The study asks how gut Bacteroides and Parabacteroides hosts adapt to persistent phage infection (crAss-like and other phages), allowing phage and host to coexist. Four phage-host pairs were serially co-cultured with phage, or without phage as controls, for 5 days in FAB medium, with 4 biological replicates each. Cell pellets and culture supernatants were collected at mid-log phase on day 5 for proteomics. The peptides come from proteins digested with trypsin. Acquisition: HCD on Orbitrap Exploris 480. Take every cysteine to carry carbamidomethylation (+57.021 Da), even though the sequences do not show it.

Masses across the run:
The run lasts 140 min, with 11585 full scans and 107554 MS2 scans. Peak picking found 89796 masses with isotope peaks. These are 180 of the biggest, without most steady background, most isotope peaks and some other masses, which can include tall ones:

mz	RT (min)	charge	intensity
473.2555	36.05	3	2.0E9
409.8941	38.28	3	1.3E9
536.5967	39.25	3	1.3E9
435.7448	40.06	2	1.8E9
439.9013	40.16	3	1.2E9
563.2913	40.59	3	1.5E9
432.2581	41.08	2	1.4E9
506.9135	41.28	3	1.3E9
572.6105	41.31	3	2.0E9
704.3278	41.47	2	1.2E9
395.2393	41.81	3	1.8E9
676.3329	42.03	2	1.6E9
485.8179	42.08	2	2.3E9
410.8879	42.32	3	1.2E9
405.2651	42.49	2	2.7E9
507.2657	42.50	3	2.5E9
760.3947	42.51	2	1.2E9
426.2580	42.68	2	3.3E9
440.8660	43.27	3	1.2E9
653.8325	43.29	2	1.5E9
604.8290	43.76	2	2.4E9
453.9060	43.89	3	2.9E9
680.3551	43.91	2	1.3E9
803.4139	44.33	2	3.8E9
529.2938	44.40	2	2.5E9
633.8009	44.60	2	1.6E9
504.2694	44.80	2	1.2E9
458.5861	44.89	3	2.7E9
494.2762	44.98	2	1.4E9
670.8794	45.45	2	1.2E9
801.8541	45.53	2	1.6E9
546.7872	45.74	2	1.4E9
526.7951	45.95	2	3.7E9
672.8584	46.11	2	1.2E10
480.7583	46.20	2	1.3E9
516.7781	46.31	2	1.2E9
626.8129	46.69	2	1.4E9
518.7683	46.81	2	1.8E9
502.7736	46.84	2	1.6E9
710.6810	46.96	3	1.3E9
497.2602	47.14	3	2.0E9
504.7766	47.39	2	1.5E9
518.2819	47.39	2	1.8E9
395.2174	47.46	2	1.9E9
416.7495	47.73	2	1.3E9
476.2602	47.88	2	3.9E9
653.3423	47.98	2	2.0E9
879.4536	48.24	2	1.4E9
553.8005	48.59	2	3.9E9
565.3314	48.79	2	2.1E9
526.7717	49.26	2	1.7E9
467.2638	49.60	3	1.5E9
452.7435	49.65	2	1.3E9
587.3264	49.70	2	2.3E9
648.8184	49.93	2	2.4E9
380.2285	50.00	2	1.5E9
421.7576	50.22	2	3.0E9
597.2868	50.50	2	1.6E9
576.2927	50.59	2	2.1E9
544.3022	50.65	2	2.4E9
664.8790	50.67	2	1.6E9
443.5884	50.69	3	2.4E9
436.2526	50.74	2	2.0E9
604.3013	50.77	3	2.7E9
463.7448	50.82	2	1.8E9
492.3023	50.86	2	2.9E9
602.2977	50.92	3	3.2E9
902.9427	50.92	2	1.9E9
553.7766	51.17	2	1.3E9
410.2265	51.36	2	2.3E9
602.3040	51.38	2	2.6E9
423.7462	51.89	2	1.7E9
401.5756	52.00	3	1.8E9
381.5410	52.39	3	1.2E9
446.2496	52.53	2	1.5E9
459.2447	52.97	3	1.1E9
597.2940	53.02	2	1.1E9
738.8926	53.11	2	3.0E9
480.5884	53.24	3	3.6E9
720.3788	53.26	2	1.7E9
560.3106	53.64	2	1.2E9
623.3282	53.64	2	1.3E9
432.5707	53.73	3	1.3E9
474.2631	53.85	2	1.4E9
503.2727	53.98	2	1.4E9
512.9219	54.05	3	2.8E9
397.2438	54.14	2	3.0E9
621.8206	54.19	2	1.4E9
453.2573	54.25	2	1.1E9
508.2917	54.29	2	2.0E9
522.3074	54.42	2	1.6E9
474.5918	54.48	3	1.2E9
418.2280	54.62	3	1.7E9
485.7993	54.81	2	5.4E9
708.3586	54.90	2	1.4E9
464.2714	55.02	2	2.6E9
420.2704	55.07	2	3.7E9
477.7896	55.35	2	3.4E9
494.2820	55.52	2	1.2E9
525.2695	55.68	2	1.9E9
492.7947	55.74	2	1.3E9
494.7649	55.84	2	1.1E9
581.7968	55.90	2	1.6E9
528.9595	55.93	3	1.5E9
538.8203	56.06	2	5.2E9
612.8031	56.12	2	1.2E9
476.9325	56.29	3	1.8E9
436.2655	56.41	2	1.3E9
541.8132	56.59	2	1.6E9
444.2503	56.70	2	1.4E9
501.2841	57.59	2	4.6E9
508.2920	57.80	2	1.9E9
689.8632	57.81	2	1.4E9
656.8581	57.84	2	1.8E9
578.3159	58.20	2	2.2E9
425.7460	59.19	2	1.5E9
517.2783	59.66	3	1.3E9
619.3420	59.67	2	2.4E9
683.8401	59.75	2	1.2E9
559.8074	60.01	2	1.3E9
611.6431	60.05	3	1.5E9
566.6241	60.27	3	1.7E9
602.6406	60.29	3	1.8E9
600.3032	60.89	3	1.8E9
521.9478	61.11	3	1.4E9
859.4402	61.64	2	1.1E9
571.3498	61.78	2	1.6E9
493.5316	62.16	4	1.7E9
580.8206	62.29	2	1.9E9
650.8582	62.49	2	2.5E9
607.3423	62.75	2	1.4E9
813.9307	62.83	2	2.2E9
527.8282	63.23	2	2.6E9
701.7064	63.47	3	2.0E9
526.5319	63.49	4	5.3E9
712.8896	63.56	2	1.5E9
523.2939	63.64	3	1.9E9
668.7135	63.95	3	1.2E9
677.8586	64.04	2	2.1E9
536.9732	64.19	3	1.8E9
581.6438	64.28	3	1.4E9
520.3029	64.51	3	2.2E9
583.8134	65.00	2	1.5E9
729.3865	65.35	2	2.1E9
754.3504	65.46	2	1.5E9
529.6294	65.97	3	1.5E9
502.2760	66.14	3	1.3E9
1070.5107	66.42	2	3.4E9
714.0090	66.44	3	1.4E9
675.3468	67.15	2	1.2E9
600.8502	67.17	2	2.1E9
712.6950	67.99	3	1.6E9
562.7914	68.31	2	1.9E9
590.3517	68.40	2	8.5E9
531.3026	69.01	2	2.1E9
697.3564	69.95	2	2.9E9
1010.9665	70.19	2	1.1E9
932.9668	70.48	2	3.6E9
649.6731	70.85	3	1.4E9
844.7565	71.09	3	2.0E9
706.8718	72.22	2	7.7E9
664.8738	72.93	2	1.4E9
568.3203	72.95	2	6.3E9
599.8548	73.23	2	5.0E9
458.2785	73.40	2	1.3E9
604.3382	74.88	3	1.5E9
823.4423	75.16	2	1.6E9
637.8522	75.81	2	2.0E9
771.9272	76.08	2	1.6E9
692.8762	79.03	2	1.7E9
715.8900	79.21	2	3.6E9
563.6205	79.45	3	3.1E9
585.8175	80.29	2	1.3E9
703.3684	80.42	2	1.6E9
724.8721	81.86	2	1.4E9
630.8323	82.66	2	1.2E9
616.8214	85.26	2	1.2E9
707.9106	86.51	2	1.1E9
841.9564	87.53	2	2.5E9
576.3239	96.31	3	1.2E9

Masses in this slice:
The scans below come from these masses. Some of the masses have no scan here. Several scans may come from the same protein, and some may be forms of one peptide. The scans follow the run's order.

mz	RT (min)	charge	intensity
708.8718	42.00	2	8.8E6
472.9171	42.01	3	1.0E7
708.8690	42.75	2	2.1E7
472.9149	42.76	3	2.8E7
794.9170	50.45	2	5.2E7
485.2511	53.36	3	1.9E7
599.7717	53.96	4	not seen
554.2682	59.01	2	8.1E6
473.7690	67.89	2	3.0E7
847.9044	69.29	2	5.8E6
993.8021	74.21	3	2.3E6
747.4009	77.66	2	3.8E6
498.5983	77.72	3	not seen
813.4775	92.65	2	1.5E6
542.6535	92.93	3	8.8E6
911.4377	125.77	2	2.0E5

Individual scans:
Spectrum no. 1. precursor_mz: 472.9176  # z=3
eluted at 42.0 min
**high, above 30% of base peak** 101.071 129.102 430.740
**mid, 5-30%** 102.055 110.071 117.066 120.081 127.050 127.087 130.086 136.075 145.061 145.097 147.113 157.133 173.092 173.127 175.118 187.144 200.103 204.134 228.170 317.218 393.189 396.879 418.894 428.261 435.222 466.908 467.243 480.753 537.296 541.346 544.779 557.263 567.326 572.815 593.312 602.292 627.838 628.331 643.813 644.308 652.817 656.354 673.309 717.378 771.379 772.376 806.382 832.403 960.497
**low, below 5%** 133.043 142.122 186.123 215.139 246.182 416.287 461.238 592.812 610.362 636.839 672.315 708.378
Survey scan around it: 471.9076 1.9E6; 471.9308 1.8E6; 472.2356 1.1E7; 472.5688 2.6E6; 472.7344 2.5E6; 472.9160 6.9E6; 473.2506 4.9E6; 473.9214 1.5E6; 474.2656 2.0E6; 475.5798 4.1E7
Candidate: GSQAIKN(+0.98)GDEVLGK (confidence 99%)
Matched peaks:
129.102,y1-H2O
101.071,immonium Q
628.331,y12-NH3^2+
204.134,y2
480.753,y9^2+
147.113,y1
832.403,y8
572.815,y11^2+
117.066,a2
145.061,b2
317.218,y3
130.086,y1-NH3
467.243,precursor-NH3^3+
960.497,y9
567.326,b6-H2O
537.296,y10^2+
102.055,immonium E
127.050,b2-H2O
717.378,y7
466.908,precursor-H2O^3+
627.838,y12-H2O^2+
636.839,y12^2+
416.287,y4
186.123,y2-H2O

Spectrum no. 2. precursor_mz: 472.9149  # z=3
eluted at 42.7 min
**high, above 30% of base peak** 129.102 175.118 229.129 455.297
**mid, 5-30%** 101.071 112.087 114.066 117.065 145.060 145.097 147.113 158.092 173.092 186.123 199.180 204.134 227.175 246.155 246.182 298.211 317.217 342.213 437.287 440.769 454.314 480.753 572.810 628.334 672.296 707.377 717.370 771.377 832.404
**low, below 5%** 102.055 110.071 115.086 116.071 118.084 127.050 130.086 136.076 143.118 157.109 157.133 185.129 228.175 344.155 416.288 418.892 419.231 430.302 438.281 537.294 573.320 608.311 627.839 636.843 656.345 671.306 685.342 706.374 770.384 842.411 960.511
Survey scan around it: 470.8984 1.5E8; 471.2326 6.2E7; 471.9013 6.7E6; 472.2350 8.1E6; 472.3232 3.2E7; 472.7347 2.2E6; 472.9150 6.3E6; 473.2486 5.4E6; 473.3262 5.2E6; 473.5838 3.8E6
Same precursor as scan 1. Shared peaks include that scan's y3, y4, y7, y8, y9^2+, y10^2+, y11^2+ and y12^2+.
Candidate: GSQAIKN(+0.98)GDEVLGK (confidence 99%)
Matched peaks:
129.102,y1-H2O
101.071,immonium Q
832.404,y8
204.134,y2
147.113,y1
317.217,y3
480.753,y9^2+
186.123,y2-H2O
117.065,a2
628.334,y12-NH3^2+
572.810,y11^2+
145.060,b2
717.370,y7
130.086,y1-NH3
127.050,b2-H2O
537.294,y10^2+
416.288,y4
102.055,immonium E
344.155,b4
636.843,y12^2+
627.839,y12-H2O^2+

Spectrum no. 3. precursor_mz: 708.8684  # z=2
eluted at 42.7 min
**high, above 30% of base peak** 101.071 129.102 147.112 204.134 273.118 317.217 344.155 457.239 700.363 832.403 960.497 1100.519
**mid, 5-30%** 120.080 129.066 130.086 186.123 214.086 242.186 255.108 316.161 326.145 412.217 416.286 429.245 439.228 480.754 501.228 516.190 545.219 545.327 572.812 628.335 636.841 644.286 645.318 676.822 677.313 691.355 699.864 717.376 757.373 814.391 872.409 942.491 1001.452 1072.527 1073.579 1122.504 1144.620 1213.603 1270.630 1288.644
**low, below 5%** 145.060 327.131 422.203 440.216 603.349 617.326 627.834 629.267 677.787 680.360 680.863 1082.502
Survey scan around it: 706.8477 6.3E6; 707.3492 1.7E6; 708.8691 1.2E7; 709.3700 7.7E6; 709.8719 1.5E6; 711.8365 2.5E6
The same neutral mass as scan 2, at another charge and at about the same time. Shared peaks include scan 2's y2, y3, y4, y7, y8, y9^2+, y11^2+ and y12^2+.
Candidate: GSQAIKN(+0.98)GDEVLGK (confidence 99%)
Matched peaks:
344.155,b4
204.134,y2
960.497,y9
832.403,y8
129.102,y1-H2O
317.217,y3
700.363,b7
101.071,immonium Q
147.112,y1
1100.519,b11
457.239,b5
273.118,b3
1073.579,y10
717.376,y7
1001.452,b10
699.864,precursor-H2O^2+
1213.603,b12
186.123,y2-H2O
1144.620,y11
545.327,y5
130.086,y1-NH3
429.245,a5
416.286,y4
872.409,b9
255.108,b3-H2O
636.841,y12^2+
628.335,y12-NH3^2+
572.812,y11^2+
1270.630,b13
439.228,b5-H2O
316.161,a4
326.145,b4-H2O
814.391,y8-H2O
1072.527,a11
942.491,y9-H2O
480.754,y9^2+
242.186,internal IK
501.228,b10^2+
680.863,y13^2+ isotope
440.216,b5-NH3
1082.502,b11-H2O
327.131,b4-NH3
627.834,y12-H2O^2+
680.360,y13^2+
145.060,b2

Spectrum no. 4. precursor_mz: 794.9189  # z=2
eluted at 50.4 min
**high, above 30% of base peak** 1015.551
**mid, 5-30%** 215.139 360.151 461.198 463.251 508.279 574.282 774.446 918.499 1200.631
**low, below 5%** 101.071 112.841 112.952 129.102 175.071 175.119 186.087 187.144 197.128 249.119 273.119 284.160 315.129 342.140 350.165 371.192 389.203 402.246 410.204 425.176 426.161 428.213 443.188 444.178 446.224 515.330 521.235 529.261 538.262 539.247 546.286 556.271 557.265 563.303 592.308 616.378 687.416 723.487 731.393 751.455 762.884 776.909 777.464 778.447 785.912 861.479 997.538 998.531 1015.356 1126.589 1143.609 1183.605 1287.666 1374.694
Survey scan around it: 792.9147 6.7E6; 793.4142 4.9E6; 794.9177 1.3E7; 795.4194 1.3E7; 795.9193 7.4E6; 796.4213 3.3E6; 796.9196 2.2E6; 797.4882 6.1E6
Candidate: ITSSGQPGSSATINIR (confidence 99%)
Matched peaks:
1015.551,y10
508.279,y10^2+
574.282,b6
1200.631,y12
918.499,y9
360.151,internal SSGQ
215.139,b2
774.446,y7
1374.694,y14
556.271,b6-H2O
284.160,b3-H2O
187.144,a2
402.246,y3
273.119,internal SGQ
861.479,y8
1287.666,y13
1143.609,y11
616.378,y5
175.071,internal SS
687.416,y6
563.303,y11-H2O^2+
546.286,a6
175.119,y1
197.128,b2-H2O
186.087,internal GQ
785.912,precursor-H2O^2+
998.531,y10-NH3
371.192,b4-H2O
997.538,y10-H2O
101.071,immonium Q
446.224,b5
515.330,y4
428.213,b5-H2O
592.308,y12-NH3^2+
1183.605,y12-NH3
389.203,b4
1126.589,y11-NH3

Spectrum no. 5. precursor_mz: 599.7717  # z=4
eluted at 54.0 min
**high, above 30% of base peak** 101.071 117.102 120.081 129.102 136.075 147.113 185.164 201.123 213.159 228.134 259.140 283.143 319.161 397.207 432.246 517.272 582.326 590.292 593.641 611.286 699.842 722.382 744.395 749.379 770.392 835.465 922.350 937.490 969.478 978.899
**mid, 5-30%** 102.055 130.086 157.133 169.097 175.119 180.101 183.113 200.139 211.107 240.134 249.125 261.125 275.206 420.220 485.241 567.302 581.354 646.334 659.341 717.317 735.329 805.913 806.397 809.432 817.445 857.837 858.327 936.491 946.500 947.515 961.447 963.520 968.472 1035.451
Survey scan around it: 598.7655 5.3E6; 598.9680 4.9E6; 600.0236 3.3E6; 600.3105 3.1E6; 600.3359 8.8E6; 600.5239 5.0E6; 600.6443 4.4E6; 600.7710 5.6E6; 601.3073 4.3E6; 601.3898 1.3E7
Candidate: not identified

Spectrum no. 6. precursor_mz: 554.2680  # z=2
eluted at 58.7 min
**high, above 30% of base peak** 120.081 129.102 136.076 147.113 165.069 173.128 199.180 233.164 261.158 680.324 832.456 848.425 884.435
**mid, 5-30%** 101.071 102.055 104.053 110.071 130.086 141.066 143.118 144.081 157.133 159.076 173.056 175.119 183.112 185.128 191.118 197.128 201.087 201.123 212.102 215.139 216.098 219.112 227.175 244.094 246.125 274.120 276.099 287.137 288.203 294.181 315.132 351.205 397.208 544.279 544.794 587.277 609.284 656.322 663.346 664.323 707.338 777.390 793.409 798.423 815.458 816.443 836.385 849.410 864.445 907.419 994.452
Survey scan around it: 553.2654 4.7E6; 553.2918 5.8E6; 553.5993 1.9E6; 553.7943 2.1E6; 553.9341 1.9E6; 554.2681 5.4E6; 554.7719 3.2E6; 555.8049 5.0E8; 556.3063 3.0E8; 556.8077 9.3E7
Candidate: LSAEYFYSK (confidence 90%)
Matched peaks:
120.081,immonium F
129.102,y1-H2O
147.113,y1
173.128,a2
136.076,immonium Y
994.452,y8
201.123,b2
907.419,y7
130.086,y1-NH3
707.338,y5
102.055,immonium E
183.112,b2-H2O
397.208,y3
836.385,y6
544.279,y4

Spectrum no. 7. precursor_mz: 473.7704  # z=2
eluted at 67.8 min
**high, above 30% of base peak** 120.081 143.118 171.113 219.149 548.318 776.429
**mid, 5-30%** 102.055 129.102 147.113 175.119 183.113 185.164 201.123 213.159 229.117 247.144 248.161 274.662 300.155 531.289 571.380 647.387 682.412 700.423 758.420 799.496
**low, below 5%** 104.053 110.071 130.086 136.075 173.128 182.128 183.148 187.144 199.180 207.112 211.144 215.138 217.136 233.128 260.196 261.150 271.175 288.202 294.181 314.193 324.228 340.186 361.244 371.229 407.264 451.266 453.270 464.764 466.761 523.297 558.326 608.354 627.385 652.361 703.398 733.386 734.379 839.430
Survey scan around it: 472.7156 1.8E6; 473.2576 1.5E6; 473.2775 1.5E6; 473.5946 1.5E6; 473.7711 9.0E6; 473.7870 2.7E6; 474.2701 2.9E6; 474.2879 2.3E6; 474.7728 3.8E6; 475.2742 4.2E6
Candidate: GIEVPYIR (confidence 90%) or GLEVPYIR (confidence 10%)
The I/L forms fit the peaks equally well.
Matched peaks, taking the likeliest candidate:
548.318,y4
143.118,a2
776.429,y6
171.113,b2
300.155,b3
647.387,y5
274.662,y4^2+
175.119,y1
201.123,internal EV-CO
102.055,immonium E
758.420,y6-H2O
531.289,y4-NH3
229.117,internal EV
288.202,y2
271.175,y2-NH3
451.266,y3
464.764,precursor-H2O^2+
136.075,immonium Y
Another precursor seems to contribute: FVEPLITK [z=2] - y1 147.113, b2 247.144, y2 248.161, y3 361.244, y5 571.380, y6 700.423, y7 799.496

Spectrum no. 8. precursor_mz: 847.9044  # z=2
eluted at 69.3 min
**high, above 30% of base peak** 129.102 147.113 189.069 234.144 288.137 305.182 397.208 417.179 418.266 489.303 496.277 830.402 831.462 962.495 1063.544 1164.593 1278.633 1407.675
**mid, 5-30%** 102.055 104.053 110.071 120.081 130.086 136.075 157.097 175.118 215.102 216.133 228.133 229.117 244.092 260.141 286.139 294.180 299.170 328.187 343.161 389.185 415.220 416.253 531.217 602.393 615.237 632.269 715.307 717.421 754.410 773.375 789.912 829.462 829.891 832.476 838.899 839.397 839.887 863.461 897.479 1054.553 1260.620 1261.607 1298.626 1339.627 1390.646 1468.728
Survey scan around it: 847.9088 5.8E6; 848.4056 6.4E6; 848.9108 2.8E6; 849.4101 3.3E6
Candidate: MGVENTTMNDIALASK (confidence 99%)
Matched peaks:
1063.544,y10
189.069,b2
1278.633,y12
129.102,y1-H2O
962.495,y9
305.182,y3
831.462,y8
288.137,b3
1164.593,y11
234.144,y2
489.303,y5
1407.675,y13
147.113,y1
418.266,y4
417.179,b4
839.397,precursor-NH3^2+
838.899,precursor-H2O^2+
229.117,internal VE
130.086,y1-NH3
1261.607,y12-NH3
104.053,immonium M
389.185,a4
260.141,a3
531.217,b5
1260.620,y12-H2O
615.237,b6-NH3
286.139,internal GVE
632.269,b6
157.097,internal GV
102.055,immonium E
244.092,internal EN
715.307,b7-H2O
343.161,internal VEN
216.133,y2-H2O
773.375,y15-H2O^2+

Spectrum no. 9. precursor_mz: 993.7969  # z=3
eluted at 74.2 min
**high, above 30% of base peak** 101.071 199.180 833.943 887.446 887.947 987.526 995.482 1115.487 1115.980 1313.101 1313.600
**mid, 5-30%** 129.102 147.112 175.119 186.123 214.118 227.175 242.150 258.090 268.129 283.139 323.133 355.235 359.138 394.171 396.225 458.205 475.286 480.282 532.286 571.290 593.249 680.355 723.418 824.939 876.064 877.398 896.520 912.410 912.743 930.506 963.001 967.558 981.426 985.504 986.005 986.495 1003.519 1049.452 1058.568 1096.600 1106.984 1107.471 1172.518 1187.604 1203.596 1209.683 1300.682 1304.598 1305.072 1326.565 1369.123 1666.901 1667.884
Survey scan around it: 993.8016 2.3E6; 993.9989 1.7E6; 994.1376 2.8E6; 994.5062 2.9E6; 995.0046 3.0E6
Candidate: IIQPNALPGDIKYDDYNGDGNISSEDR (confidence 90%)
Matched peaks:
1313.600,y24^2+ isotope
1115.980,y20^2+ isotope
1115.487,y20^2+
1313.101,y24^2+
199.180,a2
101.071,immonium Q
227.175,b2
355.235,b3
986.005,b18-H2O^2+ isotope
877.398,y8
175.119,y1
985.504,b18-H2O^2+
593.249,y5
1326.565,y12
1106.984,y20-NH3^2+
1049.452,y10
1304.598,y24-NH3^2+

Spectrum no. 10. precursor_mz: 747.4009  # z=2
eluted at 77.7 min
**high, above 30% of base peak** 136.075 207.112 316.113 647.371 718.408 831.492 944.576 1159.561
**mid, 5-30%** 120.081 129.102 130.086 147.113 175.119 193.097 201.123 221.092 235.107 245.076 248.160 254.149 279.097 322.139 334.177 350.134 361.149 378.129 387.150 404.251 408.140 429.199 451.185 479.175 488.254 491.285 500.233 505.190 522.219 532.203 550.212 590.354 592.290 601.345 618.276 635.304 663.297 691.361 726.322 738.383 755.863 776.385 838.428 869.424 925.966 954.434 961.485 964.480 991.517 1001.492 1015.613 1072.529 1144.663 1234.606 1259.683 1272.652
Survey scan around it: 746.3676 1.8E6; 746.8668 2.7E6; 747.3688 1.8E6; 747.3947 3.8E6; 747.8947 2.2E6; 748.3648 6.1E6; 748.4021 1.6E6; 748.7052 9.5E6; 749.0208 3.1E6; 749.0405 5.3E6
Candidate: AYDEAILAGVSGVTK (confidence 90%)
Matched peaks:
831.492,y9
718.408,y8
647.371,y7
136.075,immonium Y
944.576,y10
207.112,a2
316.113,internal DEA
550.212,b5
1015.613,y11
350.134,b3
1259.683,y13
235.107,b2
129.102,y1-H2O
491.285,y5
663.297,b6
479.175,b4
1072.529,b11-H2O
248.160,y2
147.113,y1
245.076,internal DE
404.251,y4
1144.663,y12
279.097,internal YD
738.383,precursor-H2O^2+
201.123,internal VT
322.139,a3
590.354,y6
429.199,internal DEAI
522.219,a5
776.385,b7
635.304,a6
408.140,internal YDE
532.203,b5-H2O
130.086,y1-NH3
451.185,a4
Another precursor seems to contribute: GYLSAYFVTNTEK [z=2] - b2 221.092, b3 334.177, y5 592.290, y6 691.361, y7 838.428, y8 1001.492, y10 1159.561, y11 1272.652

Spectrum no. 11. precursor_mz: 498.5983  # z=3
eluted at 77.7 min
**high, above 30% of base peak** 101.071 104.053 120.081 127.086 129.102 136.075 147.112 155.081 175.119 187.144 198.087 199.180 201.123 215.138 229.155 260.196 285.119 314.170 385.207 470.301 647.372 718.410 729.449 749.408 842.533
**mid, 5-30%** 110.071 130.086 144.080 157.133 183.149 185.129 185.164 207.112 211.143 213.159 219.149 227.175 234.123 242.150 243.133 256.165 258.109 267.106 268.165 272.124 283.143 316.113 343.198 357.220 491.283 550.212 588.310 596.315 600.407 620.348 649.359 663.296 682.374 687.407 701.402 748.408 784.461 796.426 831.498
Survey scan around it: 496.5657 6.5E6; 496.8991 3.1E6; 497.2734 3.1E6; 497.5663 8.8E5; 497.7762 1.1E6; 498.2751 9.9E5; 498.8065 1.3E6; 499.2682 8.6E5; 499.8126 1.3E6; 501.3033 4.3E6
Same neutral mass as scan 10, in a different charge state and at about the same time. Shared peaks include that scan's b5, b6, y1, y5, y7, y8 and y9.
Candidate: AYDEAILAGVSGVTK (confidence 90%)
Matched peaks:
129.102,y1-H2O
136.075,immonium Y
147.112,y1
647.372,y7
718.410,y8
130.086,y1-NH3
491.283,y5
207.112,a2
550.212,b5
663.296,b6
831.498,y9

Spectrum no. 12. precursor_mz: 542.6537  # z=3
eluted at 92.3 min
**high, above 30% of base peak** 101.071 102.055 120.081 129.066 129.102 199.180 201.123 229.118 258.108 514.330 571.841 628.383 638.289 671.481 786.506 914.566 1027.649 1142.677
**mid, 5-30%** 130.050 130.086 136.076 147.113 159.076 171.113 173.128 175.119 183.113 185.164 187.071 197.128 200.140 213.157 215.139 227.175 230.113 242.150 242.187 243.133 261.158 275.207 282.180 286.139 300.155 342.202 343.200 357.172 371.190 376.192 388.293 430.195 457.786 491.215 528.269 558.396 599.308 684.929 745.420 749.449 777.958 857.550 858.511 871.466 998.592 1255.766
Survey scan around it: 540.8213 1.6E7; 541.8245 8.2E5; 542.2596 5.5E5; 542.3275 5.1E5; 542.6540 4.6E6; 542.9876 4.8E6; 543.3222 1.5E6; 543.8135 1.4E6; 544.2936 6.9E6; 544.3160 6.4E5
Candidate: AGEIIDLGADLGIIKK (confidence 99%)
Matched peaks:
914.566,y9
258.108,b3
129.066,b2
628.383,y12^2+
1142.677,y11
102.055,immonium E
514.330,y10^2+
571.841,y11^2+
199.180,internal II-CO
201.123,internal ID-CO
129.102,y1-H2O
229.118,internal ID
1027.649,y10
101.071,a2
786.506,y7
671.481,y6
558.396,y5
457.786,y9^2+
684.929,y13^2+
187.071,internal GE
300.155,internal GEI
342.202,internal IID
147.113,y1
227.175,internal II
343.200,a4
215.139,internal EI-CO
371.190,b4
275.207,y2
777.958,y15^2+
243.133,internal EI
388.293,y3
857.550,y8
130.086,y1-NH3
230.113,a3
286.139,internal DLG
242.187,internal IK
749.449,y14^2+
1255.766,y12
159.076,internal GE-CO
599.308,b6
242.150,internal LGA
171.113,internal LG

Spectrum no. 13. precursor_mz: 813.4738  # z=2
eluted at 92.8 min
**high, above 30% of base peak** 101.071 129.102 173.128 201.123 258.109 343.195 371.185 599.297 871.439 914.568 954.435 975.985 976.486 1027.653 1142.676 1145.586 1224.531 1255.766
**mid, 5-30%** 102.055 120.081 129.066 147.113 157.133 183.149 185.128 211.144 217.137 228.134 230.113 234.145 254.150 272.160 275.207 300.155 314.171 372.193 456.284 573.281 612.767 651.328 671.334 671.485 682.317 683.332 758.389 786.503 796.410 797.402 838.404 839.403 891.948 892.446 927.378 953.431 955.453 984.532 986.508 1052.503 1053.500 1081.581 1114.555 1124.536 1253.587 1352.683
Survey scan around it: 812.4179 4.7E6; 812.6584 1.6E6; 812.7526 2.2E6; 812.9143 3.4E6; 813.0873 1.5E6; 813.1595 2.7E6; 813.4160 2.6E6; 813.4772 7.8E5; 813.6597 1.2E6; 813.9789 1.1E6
The same neutral mass as scan 12, at another charge. Recurring here: scan 12's y1, y2, y6, y7, y9, y10, y11 and y12.
Candidate: AGEIIDLGADLGIIKK (confidence 95%)
Matched peaks:
258.109,b3
1142.676,y11
914.568,y9
371.185,b4
1255.766,y12
129.102,y1-H2O
1027.653,y10
599.297,b6
343.195,a4
101.071,a2
230.113,a3
102.055,immonium E
147.113,y1
300.155,internal GEI
671.485,y6
129.066,b2
275.207,y2
786.503,y7

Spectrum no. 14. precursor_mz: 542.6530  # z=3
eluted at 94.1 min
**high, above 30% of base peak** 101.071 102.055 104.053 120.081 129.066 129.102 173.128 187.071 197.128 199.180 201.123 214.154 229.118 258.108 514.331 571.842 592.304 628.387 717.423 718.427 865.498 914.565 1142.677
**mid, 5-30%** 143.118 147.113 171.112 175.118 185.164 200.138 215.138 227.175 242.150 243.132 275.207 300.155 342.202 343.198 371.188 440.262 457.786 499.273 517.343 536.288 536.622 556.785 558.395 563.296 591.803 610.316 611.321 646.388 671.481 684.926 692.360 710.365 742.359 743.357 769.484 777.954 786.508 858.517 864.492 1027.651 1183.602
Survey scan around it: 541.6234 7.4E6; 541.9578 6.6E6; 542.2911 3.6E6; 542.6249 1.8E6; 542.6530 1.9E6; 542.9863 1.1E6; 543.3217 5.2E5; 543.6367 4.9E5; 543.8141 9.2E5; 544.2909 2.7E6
The same precursor as scan 12, but 2 min later. Shared peaks include scan 12's y9^2+, y10, y10^2+, y11, y11^2+, y12^2+, y13^2+ and y15^2+.
Candidate: AGEIIDLGADLGIIKK (confidence 99%)
Matched peaks:
914.565,y9
258.108,b3
129.066,b2
102.055,immonium E
1142.677,y11
129.102,y1-H2O
628.387,y12^2+
571.842,y11^2+
514.331,y10^2+
101.071,a2
300.155,internal GEI
342.202,internal IID
769.484,y7-NH3
147.113,y1
1027.651,y10
684.926,y13^2+
558.395,y5
786.508,y7
371.188,b4
671.481,y6
343.198,a4
457.786,y9^2+
275.207,y2
777.954,y15^2+
Another precursor seems to contribute: QLSIADMFAETIKR [z=3] - y1 175.118, b2 242.150, y4 517.343, y5 646.388, y6 717.423, y7 864.492

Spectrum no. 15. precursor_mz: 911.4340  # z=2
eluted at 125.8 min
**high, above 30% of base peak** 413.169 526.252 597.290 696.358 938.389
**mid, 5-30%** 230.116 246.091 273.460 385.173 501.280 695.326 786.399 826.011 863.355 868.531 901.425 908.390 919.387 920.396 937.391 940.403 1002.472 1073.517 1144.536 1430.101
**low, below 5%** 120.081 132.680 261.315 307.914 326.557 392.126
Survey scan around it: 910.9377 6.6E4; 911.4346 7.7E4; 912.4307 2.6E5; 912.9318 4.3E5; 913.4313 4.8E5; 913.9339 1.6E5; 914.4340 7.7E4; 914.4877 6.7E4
Candidate: no confident match
Some peaks fit a peptide that may have been co-isolated: NMVTGAAQM(+15.99)DGAIIVVAATDGPMPQTR [z=3] - b2 246.091, y4 501.280, y8 901.425, b9 920.396, y9 1002.472, y11 1144.536

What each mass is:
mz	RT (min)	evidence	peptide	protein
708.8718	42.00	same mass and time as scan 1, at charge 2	GSQAIKN(+0.98)GDEVLGK	recA
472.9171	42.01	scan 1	GSQAIKN(+0.98)GDEVLGK	recA
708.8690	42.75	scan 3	GSQAIKN(+0.98)GDEVLGK	recA
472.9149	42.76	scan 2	GSQAIKN(+0.98)GDEVLGK	recA
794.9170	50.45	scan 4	ITSSGQPGSSATINIR	Vitamin B12 transporter BtuB (A0A6N2WWY2)
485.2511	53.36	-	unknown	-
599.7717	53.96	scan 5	unknown	-
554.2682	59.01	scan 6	LSAEYFYSK	Vitamin B12 transporter BtuB (A0A6N2WWY2)
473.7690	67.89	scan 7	GIEVPYIR	Transcriptional regulator, TetR family (A0A139KVS7)
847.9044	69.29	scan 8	MGVENTTMNDIALASK	Transcriptional regulator, TetR family (A0A139KVS7)
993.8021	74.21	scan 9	IIQPNALPGDIKYDDYNGDGNISSEDR	Vitamin B12 transporter BtuB (A0A6N2WWY2)
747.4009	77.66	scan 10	AYDEAILAGVSGVTK	Vitamin B12 transporter BtuB (A0A6N2WWY2)
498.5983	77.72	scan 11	AYDEAILAGVSGVTK	Vitamin B12 transporter BtuB (A0A6N2WWY2)
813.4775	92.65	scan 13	AGEIIDLGADLGIIKK	recA
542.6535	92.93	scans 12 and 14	AGEIIDLGADLGIIKK	recA
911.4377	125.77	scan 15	unknown	-

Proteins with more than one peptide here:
- Scans 1, 2, 3, 12, 13 and 14: 2 peptides of Protein RecA (recA, A0A3E4KY51, Bacteroides intestinalis). These scans cover residues 241-254 and 285-300 of its 345 residues.
- Scans 4, 6, 9, 10 and 11: 4 peptides of Vitamin B12 transporter BtuB (btuB_13, A0A6N2WWY2, Bacteroides intestinalis). These scans cover residues 150-165, 262-276, 683-691 and 803-829 of its 999 residues.
- Scans 7 and 8: 2 peptides of Transcriptional regulator, TetR family (HMPREF2531_04275, A0A139KVS7, Bacteroides intestinalis). These scans cover residues 39-54 and 178-185 of its 213 residues.